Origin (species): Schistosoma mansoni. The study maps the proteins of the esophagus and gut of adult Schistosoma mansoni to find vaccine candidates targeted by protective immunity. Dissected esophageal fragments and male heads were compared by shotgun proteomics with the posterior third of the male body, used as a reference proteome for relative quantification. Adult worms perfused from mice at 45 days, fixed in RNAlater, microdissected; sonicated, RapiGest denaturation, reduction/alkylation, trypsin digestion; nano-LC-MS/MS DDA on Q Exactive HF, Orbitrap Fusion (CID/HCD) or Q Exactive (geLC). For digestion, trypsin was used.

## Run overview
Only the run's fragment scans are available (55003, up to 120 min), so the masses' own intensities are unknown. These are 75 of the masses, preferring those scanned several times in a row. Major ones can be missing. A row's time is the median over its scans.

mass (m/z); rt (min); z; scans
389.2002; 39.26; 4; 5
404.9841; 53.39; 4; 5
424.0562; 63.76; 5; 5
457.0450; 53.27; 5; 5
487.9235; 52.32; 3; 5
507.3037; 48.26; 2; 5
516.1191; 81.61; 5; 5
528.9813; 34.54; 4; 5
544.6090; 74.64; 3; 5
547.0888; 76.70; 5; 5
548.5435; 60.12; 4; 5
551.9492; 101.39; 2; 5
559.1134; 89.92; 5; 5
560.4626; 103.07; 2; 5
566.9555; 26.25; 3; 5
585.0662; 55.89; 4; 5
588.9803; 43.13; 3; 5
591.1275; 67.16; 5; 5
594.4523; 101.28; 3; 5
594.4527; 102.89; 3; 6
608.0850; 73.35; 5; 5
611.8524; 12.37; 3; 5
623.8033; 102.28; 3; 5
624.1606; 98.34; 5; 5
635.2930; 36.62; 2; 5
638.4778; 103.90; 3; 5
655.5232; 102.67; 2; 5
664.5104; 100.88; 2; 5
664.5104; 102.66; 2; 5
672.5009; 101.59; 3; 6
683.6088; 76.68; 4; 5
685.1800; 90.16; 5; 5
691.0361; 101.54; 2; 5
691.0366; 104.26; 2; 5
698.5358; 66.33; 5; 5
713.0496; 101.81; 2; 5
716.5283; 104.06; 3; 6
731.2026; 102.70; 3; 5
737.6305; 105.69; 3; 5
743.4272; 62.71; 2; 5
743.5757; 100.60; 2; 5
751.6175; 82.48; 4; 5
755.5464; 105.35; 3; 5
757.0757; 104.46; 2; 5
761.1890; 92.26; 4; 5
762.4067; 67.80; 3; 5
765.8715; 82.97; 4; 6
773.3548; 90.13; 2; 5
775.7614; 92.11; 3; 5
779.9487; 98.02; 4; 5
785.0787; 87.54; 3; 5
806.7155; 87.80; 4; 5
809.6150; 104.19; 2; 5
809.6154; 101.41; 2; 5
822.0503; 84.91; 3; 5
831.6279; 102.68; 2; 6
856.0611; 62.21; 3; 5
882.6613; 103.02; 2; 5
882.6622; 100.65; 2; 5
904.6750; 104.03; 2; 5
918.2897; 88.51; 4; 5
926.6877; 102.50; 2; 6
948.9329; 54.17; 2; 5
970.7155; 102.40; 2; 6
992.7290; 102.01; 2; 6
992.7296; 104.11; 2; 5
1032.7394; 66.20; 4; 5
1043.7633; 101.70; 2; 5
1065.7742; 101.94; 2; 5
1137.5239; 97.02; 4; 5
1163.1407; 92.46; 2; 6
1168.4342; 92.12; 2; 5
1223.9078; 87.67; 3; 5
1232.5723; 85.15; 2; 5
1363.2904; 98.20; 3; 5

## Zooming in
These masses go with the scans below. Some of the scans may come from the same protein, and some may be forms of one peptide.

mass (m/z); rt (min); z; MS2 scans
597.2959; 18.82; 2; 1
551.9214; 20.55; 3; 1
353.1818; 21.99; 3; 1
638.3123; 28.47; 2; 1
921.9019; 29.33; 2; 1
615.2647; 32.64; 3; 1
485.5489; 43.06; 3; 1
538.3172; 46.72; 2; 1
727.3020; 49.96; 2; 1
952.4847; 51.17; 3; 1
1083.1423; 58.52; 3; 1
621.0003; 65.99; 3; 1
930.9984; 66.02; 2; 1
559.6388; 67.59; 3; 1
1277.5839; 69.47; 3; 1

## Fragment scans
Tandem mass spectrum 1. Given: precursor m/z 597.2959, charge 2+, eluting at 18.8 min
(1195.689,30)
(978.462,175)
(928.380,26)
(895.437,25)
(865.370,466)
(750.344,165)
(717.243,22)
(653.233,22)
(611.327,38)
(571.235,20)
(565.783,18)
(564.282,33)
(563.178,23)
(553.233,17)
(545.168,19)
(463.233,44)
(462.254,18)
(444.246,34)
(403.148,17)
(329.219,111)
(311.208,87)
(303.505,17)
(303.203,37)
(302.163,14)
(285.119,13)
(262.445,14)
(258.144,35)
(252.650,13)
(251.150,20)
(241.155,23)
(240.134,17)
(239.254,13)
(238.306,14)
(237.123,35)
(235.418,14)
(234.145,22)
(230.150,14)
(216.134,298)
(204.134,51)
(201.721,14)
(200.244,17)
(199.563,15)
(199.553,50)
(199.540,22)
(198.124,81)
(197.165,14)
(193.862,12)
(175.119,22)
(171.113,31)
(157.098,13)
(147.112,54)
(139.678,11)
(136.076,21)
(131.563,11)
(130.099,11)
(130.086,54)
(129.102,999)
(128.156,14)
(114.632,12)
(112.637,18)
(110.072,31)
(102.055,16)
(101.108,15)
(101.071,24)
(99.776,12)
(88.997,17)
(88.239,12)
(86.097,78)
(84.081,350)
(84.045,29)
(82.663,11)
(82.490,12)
Top candidate: SKIN(+0.98)GETC(+57.02)VGK
Estimated confidence: 0.99
Fragment annotation: 84.045 (imm. E-H2O), 84.081 (imm. K-NH3), 86.097 (imm. L/I), 101.108 (imm. K), 102.055 (imm. E), 129.102 (y1-H2O), 130.086 (y1-NH3), 147.112 (y1), 157.098 (internal-VG), 198.124 (b2-H2O), 204.134 (y2), 216.134 (b2), 303.203 (y3), 311.208 (b3-H2O), 329.219 (b3), 403.148 (internal-N(+0.98)GET), 444.246 (b4), 463.233 (y4), 564.282 (y5), 750.344 (y7), 865.370 (y8), 978.462 (y9)

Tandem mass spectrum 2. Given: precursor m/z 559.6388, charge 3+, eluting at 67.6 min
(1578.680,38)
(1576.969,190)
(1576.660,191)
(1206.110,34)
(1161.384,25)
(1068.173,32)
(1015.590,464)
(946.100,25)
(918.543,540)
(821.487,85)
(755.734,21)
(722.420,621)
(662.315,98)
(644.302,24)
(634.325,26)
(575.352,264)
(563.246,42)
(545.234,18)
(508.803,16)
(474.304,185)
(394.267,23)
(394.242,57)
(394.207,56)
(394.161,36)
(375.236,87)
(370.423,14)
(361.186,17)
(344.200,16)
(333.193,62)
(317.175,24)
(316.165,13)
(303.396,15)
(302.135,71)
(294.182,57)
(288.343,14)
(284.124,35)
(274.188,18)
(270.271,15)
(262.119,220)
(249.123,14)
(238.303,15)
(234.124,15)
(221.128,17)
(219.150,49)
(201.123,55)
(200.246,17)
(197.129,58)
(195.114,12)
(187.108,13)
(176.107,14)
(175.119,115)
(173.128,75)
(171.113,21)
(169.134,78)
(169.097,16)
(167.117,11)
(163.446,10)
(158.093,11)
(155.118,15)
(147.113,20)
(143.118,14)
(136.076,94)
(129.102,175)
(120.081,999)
Top candidate: GGFVSDVPPVFTVTVR
Estimated confidence: 0.99
Fragment annotation: 120.081 (imm. F), 158.093 (y1-NH3), 167.117 (internal-PP-CO), 169.097 (internal-VS-H2O), 169.134 (internal-VP-CO), 173.128 (internal-TV-CO), 175.119 (y1), 187.108 (internal-VS), 195.114 (internal-PP), 197.129 (internal-VP), 201.123 (internal-TV), 221.128 (internal-FT-CO), 234.124 (a3), 249.123 (internal-FT), 262.119 (b3), 274.188 (y2), 284.124 (internal-VSD-H2O), 294.182 (internal-VPP), 302.135 (internal-VSD), 333.193 (a4), 344.200 (internal-PVF), 361.186 (b4), 375.236 (y3), 474.304 (y4), 545.234 (b6-H2O), 563.246 (b6), 575.352 (y5), 634.325 (a7), 644.302 (b7-H2O), 662.315 (b7), 722.420 (y6), 821.487 (y7), 918.543 (y8), 1015.590 (y9)

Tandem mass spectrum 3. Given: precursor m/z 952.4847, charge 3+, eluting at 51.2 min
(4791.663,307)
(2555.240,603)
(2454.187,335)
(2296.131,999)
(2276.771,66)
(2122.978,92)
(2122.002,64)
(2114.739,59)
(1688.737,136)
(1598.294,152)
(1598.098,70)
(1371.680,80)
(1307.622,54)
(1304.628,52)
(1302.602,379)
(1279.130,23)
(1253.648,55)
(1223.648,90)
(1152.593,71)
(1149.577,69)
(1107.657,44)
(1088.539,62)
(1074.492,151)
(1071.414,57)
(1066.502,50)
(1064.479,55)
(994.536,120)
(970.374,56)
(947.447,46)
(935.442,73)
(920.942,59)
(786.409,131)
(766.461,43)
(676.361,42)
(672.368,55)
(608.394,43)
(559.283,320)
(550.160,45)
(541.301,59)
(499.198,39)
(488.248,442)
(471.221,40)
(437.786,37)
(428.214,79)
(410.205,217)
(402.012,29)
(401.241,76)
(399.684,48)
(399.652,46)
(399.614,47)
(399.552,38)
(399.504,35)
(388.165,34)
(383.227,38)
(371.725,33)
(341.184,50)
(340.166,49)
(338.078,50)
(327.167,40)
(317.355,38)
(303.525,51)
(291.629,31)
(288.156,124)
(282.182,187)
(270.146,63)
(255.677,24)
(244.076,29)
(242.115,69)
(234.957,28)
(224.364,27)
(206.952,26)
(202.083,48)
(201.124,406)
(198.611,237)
Top candidate: ISVTGTPLQIRPSSDVEQC(+57.02)NLAPTDR selected as M+1
Estimated confidence: 0.90
Fragment annotation: 201.124 (b2), 270.146 (internal-APT), 282.182 (b3-H2O), 288.156 (internal-SVT), 383.227 (b4-H2O), 388.165 (internal-C(+57.02)NL), 401.241 (b4), 471.221 (y4-NH3), 488.248 (y4), 541.301 (b6-H2O), 559.283 (y5), 672.368 (y6), 786.409 (y7), 1074.492 (y9), 1302.602 (y11), 1688.737 (y15), 2296.131 (b21), 2454.187 (y22), 2555.240 (y23)

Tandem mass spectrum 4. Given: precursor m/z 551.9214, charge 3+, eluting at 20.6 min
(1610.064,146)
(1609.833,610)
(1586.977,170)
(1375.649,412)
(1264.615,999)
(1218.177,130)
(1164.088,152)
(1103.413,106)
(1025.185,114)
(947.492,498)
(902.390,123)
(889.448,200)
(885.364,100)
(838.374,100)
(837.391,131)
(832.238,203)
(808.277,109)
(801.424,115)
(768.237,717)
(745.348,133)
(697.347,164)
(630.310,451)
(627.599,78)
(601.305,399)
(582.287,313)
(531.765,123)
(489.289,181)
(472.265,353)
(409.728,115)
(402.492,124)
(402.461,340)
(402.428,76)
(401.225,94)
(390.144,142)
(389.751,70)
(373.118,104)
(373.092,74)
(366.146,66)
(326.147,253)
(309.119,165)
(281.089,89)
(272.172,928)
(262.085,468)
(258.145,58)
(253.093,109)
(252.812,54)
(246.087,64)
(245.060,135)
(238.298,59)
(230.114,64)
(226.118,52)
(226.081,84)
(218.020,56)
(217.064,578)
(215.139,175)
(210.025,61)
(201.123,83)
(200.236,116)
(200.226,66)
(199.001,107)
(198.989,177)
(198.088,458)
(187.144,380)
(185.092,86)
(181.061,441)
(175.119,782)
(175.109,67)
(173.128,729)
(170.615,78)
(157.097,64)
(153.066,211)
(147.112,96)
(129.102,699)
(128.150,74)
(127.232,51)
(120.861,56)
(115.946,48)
Top candidate: M(+15.99)NQTTDESLEASRR
Estimated confidence: 0.99
Fragment annotation: 175.119 (y1), 198.088 (b2-CH4SO), 245.060 (b2-NH3), 262.085 (b2), 326.147 (b3-CH4SO), 373.118 (b3-NH3), 390.144 (b3), 401.225 (y3-NH3), 409.728 (y7++), 472.265 (y4-NH3), 489.289 (y4), 531.765 (y9++), 582.287 (y10++), 601.305 (y5-NH3), 745.348 (y13-NH3++), 801.424 (y7-NH3), 947.492 (y8), 1264.615 (y11), 1375.649 (y12-NH3)

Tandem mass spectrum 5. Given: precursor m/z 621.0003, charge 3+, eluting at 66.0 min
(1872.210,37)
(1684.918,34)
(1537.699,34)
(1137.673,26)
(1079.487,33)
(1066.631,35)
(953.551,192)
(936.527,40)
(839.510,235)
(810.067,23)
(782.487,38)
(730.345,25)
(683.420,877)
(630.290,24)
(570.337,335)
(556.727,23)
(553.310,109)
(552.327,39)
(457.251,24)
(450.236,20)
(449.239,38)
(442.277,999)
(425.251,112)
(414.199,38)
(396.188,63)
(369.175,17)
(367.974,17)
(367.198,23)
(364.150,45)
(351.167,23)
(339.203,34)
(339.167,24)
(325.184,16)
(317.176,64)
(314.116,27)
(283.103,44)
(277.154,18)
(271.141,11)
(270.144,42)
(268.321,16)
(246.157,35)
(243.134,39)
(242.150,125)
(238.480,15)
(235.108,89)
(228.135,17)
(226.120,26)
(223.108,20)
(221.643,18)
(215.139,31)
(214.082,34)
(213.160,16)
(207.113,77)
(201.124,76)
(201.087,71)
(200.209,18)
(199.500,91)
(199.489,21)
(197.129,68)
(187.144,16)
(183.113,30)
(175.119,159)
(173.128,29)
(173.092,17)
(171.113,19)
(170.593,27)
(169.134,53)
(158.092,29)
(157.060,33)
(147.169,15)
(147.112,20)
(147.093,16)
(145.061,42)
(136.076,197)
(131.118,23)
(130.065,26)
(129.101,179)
Top candidate: GSSSLYAELNGVLQPVAR
Estimated confidence: 0.99
Fragment annotation: 136.076 (imm. Y), 145.061 (b2), 158.092 (y1-NH3), 169.134 (internal-PV-CO), 171.113 (internal-VA), 173.092 (internal-AE-CO), 173.128 (internal-SL-CO), 175.119 (y1), 183.113 (internal-SL-H2O), 197.129 (internal-PV), 201.087 (internal-AE), 201.124 (internal-SL), 207.113 (internal-YA-CO), 213.160 (internal-VL), 214.082 (b3-H2O), 215.139 (internal-EL-CO), 221.643 (y4++), 226.120 (internal-QP), 228.135 (internal-LN), 235.108 (internal-YA), 242.150 (internal-LQ), 243.134 (internal-EL), 246.157 (y2), 271.141 (internal-NGV), 277.154 (y5-NH3++), 325.184 (internal-QPV), 339.203 (internal-LQP), 364.150 (internal-YAE), 414.199 (b5-H2O), 425.251 (y4-NH3), 442.277 (y4), 553.310 (y5-NH3), 570.337 (y5), 683.420 (y6), 782.487 (y7), 839.510 (y8), 936.527 (y9-NH3), 953.551 (y9), 1066.631 (y10)

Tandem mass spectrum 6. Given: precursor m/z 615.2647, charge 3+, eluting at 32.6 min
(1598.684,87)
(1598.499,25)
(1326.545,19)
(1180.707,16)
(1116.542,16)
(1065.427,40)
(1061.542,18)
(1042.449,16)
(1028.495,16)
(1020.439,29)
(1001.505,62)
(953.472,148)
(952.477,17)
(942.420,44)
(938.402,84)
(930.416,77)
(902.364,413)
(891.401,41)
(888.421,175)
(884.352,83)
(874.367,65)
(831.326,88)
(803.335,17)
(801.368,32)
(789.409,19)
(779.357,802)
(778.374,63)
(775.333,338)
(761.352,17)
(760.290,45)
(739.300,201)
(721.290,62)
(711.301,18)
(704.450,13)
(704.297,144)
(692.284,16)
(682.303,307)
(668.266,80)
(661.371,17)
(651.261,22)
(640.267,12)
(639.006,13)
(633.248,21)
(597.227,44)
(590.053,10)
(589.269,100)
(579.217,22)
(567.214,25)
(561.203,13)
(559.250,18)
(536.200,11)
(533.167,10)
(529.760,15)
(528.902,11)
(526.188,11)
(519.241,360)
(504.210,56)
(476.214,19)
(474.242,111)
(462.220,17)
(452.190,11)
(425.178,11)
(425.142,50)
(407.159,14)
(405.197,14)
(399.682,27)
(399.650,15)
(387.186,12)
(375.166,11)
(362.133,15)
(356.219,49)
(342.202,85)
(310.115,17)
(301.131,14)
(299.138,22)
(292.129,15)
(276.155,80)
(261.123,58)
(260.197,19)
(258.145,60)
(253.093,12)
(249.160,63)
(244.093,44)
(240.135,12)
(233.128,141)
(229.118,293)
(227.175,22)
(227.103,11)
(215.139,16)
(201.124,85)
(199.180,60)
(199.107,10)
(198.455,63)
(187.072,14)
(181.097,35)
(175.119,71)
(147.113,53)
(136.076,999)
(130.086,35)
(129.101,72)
Top candidate: AAN(+0.98)GHDTAYYPYGGEEK
Estimated confidence: 0.90
Fragment annotation: 129.101 (y1-H2O), 130.086 (y1-NH3), 136.076 (imm. Y), 147.113 (y1), 187.072 (internal-AN(+0.98)), 233.128 (internal-YP-CO), 244.093 (internal-AN(+0.98)G), 253.093 (internal-HD), 258.145 (y2-H2O), 261.123 (internal-YP), 276.155 (y2), 310.115 (internal-N(+0.98)GH), 375.166 (internal-PYGG), 387.186 (y3-H2O), 405.197 (y3), 407.159 (internal-YGGE), 425.142 (internal-N(+0.98)GHD), 425.178 (internal-HDTA), 452.190 (b5), 462.220 (y4), 504.210 (internal-PYGGE), 519.241 (y5), 567.214 (b6), 633.248 (internal-PYGGEE), 640.267 (a7), 668.266 (b7), 682.303 (y6), 711.301 (a8), 721.290 (b8-H2O), 739.300 (b8), 761.352 (y7-H2O), 779.357 (y7), 874.367 (a9), 884.352 (b9-H2O), 902.364 (b9), 942.420 (y8), 1065.427 (b10)

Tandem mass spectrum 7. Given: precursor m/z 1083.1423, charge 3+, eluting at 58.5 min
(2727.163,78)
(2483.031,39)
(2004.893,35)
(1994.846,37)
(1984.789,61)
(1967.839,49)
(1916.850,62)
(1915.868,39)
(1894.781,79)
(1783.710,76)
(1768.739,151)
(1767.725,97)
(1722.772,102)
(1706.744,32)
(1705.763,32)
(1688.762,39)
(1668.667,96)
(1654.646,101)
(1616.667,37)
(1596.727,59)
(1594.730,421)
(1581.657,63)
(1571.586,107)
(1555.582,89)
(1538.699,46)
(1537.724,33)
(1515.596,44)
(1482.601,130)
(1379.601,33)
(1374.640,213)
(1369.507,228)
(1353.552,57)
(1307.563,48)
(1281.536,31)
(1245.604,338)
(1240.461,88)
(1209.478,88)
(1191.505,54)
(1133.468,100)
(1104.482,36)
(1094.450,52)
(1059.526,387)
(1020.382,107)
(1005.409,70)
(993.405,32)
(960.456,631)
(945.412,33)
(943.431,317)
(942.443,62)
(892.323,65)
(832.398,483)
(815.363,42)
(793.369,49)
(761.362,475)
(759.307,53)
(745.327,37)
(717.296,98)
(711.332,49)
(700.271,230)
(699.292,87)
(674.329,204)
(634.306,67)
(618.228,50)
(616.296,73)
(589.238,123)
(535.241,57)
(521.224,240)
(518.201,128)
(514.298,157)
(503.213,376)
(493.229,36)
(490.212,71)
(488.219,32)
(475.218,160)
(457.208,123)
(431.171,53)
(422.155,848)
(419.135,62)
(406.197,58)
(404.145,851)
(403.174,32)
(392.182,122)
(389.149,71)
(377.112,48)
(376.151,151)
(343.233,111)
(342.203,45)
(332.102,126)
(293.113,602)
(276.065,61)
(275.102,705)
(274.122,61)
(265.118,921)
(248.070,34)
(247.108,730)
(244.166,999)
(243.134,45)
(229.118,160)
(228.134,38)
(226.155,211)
Top candidate: EYEVLC(+57.02)DTSFSGHQGYEWVQASC(+57.02)GNVPK
Estimated confidence: 0.99
Fragment annotation: 226.155 (y2-H2O), 228.134 (internal-VQ), 229.118 (internal-EV), 244.166 (y2), 248.070 (internal-SC(+57.02)), 265.118 (a2), 274.122 (internal-LC(+57.02)), 275.102 (b2-H2O), 276.065 (internal-C(+57.02)D), 293.113 (b2), 332.102 (internal-C(+57.02)GN), 342.203 (internal-EVL), 343.233 (y3), 377.112 (internal-C(+57.02)DT), 389.149 (internal-LC(+57.02)D), 392.182 (internal-YEV), 404.145 (b3-H2O), 419.135 (internal-SC(+57.02)GN), 422.155 (b3), 431.171 (internal-C(+57.02)GNV), 488.219 (internal-VLC(+57.02)D), 493.229 (a4), 503.213 (b4-H2O), 514.298 (y5), 521.224 (b4), 616.296 (b5-H2O), 634.306 (b5), 674.329 (y6), 761.362 (y7), 815.363 (y8-NH3), 832.398 (y8), 942.443 (y9-H2O), 943.431 (y9-NH3), 960.456 (y9), 993.405 (b17-NH3++), 1059.526 (y10), 1245.604 (y11), 1307.563 (y23++), 1374.640 (y12), 1537.724 (y13), 1594.730 (y14), 1705.763 (y15-NH3), 1722.772 (y15), 1984.789 (b17-H2O)

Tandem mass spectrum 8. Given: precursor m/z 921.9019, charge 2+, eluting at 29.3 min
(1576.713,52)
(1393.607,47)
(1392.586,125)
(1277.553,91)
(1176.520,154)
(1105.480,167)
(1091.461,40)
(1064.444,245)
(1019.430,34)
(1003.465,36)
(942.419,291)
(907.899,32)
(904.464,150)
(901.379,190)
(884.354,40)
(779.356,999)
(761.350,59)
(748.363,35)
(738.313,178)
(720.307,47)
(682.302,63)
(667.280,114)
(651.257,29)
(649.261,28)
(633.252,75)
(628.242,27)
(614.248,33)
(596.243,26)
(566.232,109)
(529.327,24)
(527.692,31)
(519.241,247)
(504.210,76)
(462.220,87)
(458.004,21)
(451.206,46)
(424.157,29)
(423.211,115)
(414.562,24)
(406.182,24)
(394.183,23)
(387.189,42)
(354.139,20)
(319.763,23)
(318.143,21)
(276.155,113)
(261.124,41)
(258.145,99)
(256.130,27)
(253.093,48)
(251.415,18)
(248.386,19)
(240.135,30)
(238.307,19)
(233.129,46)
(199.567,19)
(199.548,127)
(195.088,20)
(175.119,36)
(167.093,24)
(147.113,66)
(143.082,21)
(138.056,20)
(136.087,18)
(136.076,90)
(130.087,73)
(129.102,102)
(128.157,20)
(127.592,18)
Compared with scan 6, this peptide measures about 0.98 Da lighter. Shared peaks include that scan's y1, y2, y4, y5, y6, y7 and y8. Moved by the same mass: that scan's b5 to 451.206, b6 to 566.232, b7 to 667.280, b8 to 738.313, b9 to 901.379.
Top candidate: AANGHDTAYYPYGGEEK
Estimated confidence: 0.99
Fragment annotation: 129.102 (y1-H2O), 130.087 (y1-NH3), 136.076 (imm. Y), 143.082 (b2), 147.113 (y1), 167.093 (internal-GH-CO), 195.088 (internal-GH), 233.129 (internal-YP-CO), 253.093 (internal-HD), 258.145 (y2-H2O), 261.124 (internal-YP), 276.155 (y2), 318.143 (internal-PYG), 354.139 (internal-HDT), 387.189 (y3-H2O), 423.211 (a5), 424.157 (internal-NGHD), 451.206 (b5), 462.220 (y4), 504.210 (internal-PYGGE), 519.241 (y5), 566.232 (b6), 633.252 (internal-PYGGEE), 667.280 (b7), 682.302 (y6), 720.307 (b8-H2O), 738.313 (b8), 761.350 (y7-H2O), 779.356 (y7), 884.354 (b9-NH3), 901.379 (b9), 942.419 (y8), 1064.444 (b10), 1105.480 (y9), 1176.520 (y10), 1392.586 (y12)

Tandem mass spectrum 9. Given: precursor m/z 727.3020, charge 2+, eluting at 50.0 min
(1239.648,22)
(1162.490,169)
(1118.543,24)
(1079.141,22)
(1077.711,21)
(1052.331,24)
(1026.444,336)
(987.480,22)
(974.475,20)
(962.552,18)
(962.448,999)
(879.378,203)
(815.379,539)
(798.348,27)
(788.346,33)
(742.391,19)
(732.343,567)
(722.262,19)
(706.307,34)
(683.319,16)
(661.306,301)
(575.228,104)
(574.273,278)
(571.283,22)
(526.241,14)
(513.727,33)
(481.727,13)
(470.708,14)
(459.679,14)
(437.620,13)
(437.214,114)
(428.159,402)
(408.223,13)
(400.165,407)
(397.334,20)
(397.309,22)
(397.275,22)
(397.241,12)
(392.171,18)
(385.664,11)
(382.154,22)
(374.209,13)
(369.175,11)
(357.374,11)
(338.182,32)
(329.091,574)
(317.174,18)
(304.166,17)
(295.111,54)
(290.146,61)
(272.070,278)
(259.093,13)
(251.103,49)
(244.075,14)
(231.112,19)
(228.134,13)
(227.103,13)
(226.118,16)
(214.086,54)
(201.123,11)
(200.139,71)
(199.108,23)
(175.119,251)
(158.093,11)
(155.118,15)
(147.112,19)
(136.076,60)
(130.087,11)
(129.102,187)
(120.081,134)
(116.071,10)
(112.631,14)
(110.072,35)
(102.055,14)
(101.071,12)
Top candidate: C(+39.99)GAGVFM(+15.99)ASHFDR
Estimated confidence: 0.70
Fragment annotation: 110.072 (imm. H), 120.081 (imm. F), 158.093 (y1-NH3), 175.119 (y1), 228.134 (internal-AGV), 244.075 (a3), 272.070 (b3), 290.146 (y2), 295.111 (internal-FM(+15.99)), 304.166 (internal-GVF), 329.091 (b4), 400.165 (a5), 428.159 (b5), 437.214 (y3), 481.727 (y8-CH4SO++), 513.727 (y8++), 574.273 (y4), 575.228 (b6), 661.306 (y5), 722.262 (b7), 732.343 (y6), 815.379 (y7-CH4SO), 879.378 (y7), 962.448 (y8-CH4SO), 1026.444 (y8), 1118.543 (y10-CH4SO)

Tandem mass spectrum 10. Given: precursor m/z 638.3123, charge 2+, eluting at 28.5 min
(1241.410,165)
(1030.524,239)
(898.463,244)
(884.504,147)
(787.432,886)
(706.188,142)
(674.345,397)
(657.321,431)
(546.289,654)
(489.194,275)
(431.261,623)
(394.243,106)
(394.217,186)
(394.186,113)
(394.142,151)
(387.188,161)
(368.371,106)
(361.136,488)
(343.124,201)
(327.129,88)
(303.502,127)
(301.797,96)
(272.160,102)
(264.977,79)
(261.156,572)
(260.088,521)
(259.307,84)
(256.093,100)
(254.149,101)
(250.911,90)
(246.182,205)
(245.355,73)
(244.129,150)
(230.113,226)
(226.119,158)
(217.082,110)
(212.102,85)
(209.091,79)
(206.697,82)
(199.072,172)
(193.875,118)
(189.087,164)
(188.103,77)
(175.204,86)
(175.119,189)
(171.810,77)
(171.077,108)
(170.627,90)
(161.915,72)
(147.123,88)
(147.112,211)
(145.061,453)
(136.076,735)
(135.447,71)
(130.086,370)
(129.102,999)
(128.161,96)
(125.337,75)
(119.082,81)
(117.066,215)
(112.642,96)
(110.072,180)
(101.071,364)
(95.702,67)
Top candidate: SGDTQIQDGLNK
Estimated confidence: 0.99
Fragment annotation: 101.071 (imm. Q), 117.066 (a2), 129.102 (y1-H2O), 130.086 (y1-NH3), 145.061 (b2), 147.112 (y1), 189.087 (internal-DT-CO), 199.072 (internal-DT-H2O), 212.102 (internal-TQ-H2O), 217.082 (internal-DT), 230.113 (internal-TQ), 244.129 (y2-NH3), 260.088 (b3), 261.156 (y2), 343.124 (b4-H2O), 361.136 (b4), 394.217 (y7++), 431.261 (y4), 489.194 (b5), 546.289 (y5), 657.321 (y6-NH3), 674.345 (y6), 787.432 (y7), 898.463 (y8-NH3)

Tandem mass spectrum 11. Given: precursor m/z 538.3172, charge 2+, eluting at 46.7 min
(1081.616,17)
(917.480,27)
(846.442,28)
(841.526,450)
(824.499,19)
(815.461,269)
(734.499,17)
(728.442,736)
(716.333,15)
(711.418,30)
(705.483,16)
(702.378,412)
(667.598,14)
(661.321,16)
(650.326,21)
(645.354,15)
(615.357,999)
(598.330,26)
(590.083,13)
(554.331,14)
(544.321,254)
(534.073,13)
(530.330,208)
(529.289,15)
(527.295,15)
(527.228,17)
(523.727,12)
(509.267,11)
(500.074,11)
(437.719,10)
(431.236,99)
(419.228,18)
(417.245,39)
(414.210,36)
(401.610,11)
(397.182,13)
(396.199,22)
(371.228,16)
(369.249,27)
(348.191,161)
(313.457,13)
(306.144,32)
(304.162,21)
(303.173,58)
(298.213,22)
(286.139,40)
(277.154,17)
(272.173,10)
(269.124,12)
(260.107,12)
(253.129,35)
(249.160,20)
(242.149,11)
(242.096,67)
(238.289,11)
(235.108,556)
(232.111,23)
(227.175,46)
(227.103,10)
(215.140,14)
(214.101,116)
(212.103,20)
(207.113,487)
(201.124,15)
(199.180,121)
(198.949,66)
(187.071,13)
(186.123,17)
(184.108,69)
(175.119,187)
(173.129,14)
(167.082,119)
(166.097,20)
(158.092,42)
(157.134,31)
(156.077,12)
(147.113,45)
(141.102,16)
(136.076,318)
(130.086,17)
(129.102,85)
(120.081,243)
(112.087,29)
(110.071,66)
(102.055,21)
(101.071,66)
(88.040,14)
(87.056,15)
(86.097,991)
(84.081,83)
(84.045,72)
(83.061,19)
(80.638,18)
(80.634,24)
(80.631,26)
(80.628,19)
Top candidate: AYLIALQQR
Estimated confidence: 0.99
Fragment annotation: 84.045 (imm. Q-NH3), 86.097 (imm. L/I), 101.071 (imm. Q), 112.087 (imm. R-NH3), 136.076 (imm. Y), 158.092 (y1-NH3), 175.119 (y1), 199.180 (internal-LI-CO), 207.113 (a2), 227.175 (internal-LI), 235.108 (b2), 242.149 (internal-LQ), 249.160 (internal-YL-CO), 277.154 (internal-YL), 298.213 (internal-LIA), 348.191 (b3), 414.210 (y3-NH3), 431.236 (y3), 527.295 (y4-NH3), 544.321 (y4), 598.330 (y5-NH3), 615.357 (y5), 711.418 (y6-NH3), 728.442 (y6), 824.499 (y7-NH3), 841.526 (y7)
Another precursor seems to contribute: QMIGDIIER/2 at m/z 537.78, with 260.107 (b2), 304.162 (y2), 417.245 (y3), 530.330 (y4), 645.354 (y5), 702.378 (y6), 815.461 (y7)

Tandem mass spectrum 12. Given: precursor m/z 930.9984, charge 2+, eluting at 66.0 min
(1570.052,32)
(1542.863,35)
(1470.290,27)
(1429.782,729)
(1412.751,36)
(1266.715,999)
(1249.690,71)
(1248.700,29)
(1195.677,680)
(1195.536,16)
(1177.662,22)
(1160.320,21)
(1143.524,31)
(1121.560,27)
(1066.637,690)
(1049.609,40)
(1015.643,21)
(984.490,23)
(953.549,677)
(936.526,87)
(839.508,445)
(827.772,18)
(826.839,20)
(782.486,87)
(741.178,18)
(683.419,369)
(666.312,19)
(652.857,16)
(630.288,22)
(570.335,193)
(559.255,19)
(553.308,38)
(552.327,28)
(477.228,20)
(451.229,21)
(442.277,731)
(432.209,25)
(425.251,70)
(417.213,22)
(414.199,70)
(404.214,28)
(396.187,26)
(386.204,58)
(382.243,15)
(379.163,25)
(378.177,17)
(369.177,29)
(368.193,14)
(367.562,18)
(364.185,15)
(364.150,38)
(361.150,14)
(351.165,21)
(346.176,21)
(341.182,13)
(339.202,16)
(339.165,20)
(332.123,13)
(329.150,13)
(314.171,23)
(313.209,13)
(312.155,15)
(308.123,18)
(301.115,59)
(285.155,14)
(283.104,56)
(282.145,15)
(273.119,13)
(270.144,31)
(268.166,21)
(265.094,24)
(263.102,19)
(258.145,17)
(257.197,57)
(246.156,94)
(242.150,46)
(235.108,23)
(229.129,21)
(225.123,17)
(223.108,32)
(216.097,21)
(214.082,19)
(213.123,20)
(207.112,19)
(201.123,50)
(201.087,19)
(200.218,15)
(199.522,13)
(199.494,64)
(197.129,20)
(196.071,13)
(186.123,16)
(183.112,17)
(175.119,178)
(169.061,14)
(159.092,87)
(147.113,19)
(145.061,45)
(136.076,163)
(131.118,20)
The same neutral mass as scan 5, at another charge and at about the same time. The peaks in common include that scan's y2, y4, y5, y6, y7, y8, y9 and y10.
Top candidate: GSSSLYAELNGVLQPVAR
Estimated confidence: 0.99
Fragment annotation: 136.076 (imm. Y), 145.061 (b2), 175.119 (y1), 183.112 (internal-SL-H2O), 197.129 (internal-PV), 201.087 (internal-AE), 201.123 (internal-SL), 207.112 (internal-YA-CO), 214.082 (b3-H2O), 229.129 (y2-NH3), 235.108 (internal-YA), 242.150 (internal-LQ), 246.156 (y2), 268.166 (internal-PVA), 285.155 (internal-LNG), 301.115 (b4-H2O), 314.171 (internal-AEL), 339.202 (internal-LQP), 346.176 (internal-SLY-H2O), 364.150 (internal-YAE), 364.185 (internal-SLY), 404.214 (a5), 414.199 (b5-H2O), 425.251 (y4-NH3), 432.209 (b5), 442.277 (y4), 553.308 (y5-NH3), 570.335 (y5), 666.312 (b7), 683.419 (y6), 782.486 (y7), 839.508 (y8), 936.526 (y9-NH3), 953.549 (y9), 1049.609 (y10-NH3), 1066.637 (y10), 1177.662 (y11-H2O), 1195.677 (y11), 1248.700 (y12-H2O), 1249.690 (y12-NH3), 1266.715 (y12), 1412.751 (y13-NH3), 1429.782 (y13), 1542.863 (y14)

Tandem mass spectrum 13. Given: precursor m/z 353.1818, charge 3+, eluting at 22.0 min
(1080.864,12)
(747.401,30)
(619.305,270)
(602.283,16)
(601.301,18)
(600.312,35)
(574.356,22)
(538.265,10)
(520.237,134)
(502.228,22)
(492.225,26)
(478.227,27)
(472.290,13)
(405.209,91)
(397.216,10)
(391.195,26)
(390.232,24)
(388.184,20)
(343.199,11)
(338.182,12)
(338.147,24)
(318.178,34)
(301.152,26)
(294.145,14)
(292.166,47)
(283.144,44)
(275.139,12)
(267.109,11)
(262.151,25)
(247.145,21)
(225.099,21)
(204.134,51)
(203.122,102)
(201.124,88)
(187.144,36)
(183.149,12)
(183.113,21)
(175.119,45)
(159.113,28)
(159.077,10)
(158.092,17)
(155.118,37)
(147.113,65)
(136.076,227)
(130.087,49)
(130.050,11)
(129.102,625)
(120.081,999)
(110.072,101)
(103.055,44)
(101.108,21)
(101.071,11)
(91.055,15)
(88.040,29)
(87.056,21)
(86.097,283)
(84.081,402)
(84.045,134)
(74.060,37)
Top candidate: FYKVDSNGK
Estimated confidence: 0.99
Fragment annotation: 74.060 (y1++), 84.081 (imm. K-NH3), 87.056 (imm. N), 88.040 (imm. D), 101.108 (imm. K), 120.081 (imm. F), 129.102 (y1-H2O), 130.087 (y1-NH3), 136.076 (imm. Y), 147.113 (y1), 204.134 (y2), 283.144 (a2), 292.166 (internal-YK), 301.152 (y3-NH3), 318.178 (y3), 343.199 (internal-KVD), 388.184 (y4-NH3), 405.209 (y4), 502.228 (y5-H2O), 520.237 (y5), 602.283 (y6-NH3), 619.305 (y6), 747.401 (y7)

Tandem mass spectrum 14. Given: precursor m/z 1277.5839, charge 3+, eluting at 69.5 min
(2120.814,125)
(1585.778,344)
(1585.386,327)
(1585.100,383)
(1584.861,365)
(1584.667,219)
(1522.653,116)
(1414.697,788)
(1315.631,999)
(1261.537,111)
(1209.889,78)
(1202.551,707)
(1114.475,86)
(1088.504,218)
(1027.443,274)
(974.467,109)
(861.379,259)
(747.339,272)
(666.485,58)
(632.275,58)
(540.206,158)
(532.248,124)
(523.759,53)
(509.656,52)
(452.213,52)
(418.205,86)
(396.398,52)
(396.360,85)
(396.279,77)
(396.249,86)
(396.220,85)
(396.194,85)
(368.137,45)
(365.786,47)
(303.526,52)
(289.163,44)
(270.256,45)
Top candidate: HSADEPYNLSFFNYSNDTSNIVLNNLNSQNENR
Estimated confidence: 0.90
Fragment annotation: 289.163 (y2), 418.205 (y3), 532.248 (y4), 540.206 (b5), 747.339 (y6), 861.379 (y7), 974.467 (y8), 1027.443 (b9), 1088.504 (y9), 1114.475 (b10), 1202.551 (y10), 1261.537 (b11), 1315.631 (y11), 1414.697 (y12), 1522.653 (b13)

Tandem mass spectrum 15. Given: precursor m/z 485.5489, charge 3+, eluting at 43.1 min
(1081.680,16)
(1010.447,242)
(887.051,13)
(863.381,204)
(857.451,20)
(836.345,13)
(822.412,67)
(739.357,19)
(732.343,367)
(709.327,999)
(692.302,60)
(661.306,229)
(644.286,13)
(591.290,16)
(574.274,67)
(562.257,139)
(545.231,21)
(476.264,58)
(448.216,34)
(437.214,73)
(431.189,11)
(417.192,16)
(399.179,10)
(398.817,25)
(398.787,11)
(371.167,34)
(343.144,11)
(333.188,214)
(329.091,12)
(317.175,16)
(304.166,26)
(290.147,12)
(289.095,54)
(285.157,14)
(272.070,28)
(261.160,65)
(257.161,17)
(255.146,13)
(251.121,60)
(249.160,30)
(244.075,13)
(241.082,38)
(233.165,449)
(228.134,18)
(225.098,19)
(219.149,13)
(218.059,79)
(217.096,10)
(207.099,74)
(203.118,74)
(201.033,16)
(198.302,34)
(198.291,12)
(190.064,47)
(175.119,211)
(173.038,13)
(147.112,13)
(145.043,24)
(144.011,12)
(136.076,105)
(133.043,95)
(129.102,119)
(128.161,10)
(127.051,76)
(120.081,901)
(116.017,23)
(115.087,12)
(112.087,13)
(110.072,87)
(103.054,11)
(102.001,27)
Top candidate: C(+57.02)GAGVFMASHFDR
Estimated confidence: 0.99
Fragment annotation: 110.072 (imm. H), 112.087 (imm. R-NH3), 120.081 (imm. F), 133.043 (a1), 175.119 (y1), 190.064 (a2), 218.059 (b2), 225.098 (internal-SH), 228.134 (internal-AGV), 285.157 (internal-GAGV), 289.095 (b3), 290.147 (y2), 304.166 (internal-GVF), 437.214 (y3), 574.274 (y4), 661.306 (y5), 732.343 (y6), 863.381 (y7), 1010.447 (y8)
Another precursor seems to contribute: FIFNDGTR/2 at m/z 485.24, with 261.160 (b2), 333.188 (y3), 448.216 (y4), 562.257 (y5), 709.327 (y6), 822.412 (y7)

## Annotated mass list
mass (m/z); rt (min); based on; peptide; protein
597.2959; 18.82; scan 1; SKIN(+0.98)GETC(+57.02)VGK; DUF3421 domain-containing protein (A0A5K4FBP2)
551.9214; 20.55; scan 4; M(+15.99)NQTTDESLEASRR; Synaptosomal-associated protein (G4V9U7)
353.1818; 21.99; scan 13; FYKVDSNGK; a variant or close relative of Ubiquitin-ribosomal protein eS31 fusion protein (A0A146MG63)
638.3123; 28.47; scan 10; SGDTQIQDGLNK; GRIP domain-containing protein (A0A3Q0KLK8)
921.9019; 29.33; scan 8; AANGHDTAYYPYGGEEK; DUF3421 domain-containing protein (A0A5K4FBP2)
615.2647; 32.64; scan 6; AAN(+0.98)GHDTAYYPYGGEEK; DUF3421 domain-containing protein (A0A5K4FBP2)
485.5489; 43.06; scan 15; C(+57.02)GAGVFMASHFDR; Ubiquitin-ribosomal protein eS31 fusion protein (A0A146MG63)
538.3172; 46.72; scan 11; AYLIALQQR; GRIP domain-containing protein (A0A3Q0KLK8)
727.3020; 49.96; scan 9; C(+39.99)GAGVFM(+15.99)ASHFDR (uncertain); Ubiquitin-ribosomal protein eS31 fusion protein (A0A146MG63), if the peptide is right
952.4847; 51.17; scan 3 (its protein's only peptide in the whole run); ISVTGTPLQIRPSSDVEQC(+57.02)NLAPTDR selected as M+1; KH domain-containing protein (A0A3Q0KL47) (rests on one peptide)
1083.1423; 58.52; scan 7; EYEVLC(+57.02)DTSFSGHQGYEWVQASC(+57.02)GNVPK; DUF3421 domain-containing protein (A0A5K4FBP2)
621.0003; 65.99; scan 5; GSSSLYAELNGVLQPVAR; Translocon-associated protein subunit delta (G4VHM6)
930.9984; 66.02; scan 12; GSSSLYAELNGVLQPVAR; Translocon-associated protein subunit delta (G4VHM6)
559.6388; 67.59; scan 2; GGFVSDVPPVFTVTVR; Translocon-associated protein subunit delta (G4VHM6)
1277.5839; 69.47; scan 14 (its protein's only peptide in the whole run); HSADEPYNLSFFNYSNDTSNIVLNNLNSQNENR; Putative ecsit (Evolutionarily conserved signaling intermediate in toll pathways) (G4VSP0) (rests on one peptide)

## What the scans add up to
- Scans 1, 6, 7 and 8: 3 peptides of DUF3421 domain-containing protein (A0A5K4FBP2). These scans cover residues 49-65, 69-96 and 114-124 of its 155 residues.
- Scans 2, 5 and 12: 2 peptides of Translocon-associated protein subunit delta (G4VHM6). These scans cover residues 54-71 and 113-128 of its 162 residues.
- Scans 10 and 11: 2 peptides of GRIP domain-containing protein (A0A3Q0KLK8). These scans cover residues 368-376 and 755-766 of its 1128 residues.
- Scans 13 and 15: 2 peptides of Ubiquitin-ribosomal protein eS31 fusion protein (c12516_g1_i1, A0A146MG63) or of its close relatives. Scan 9 may belong here too.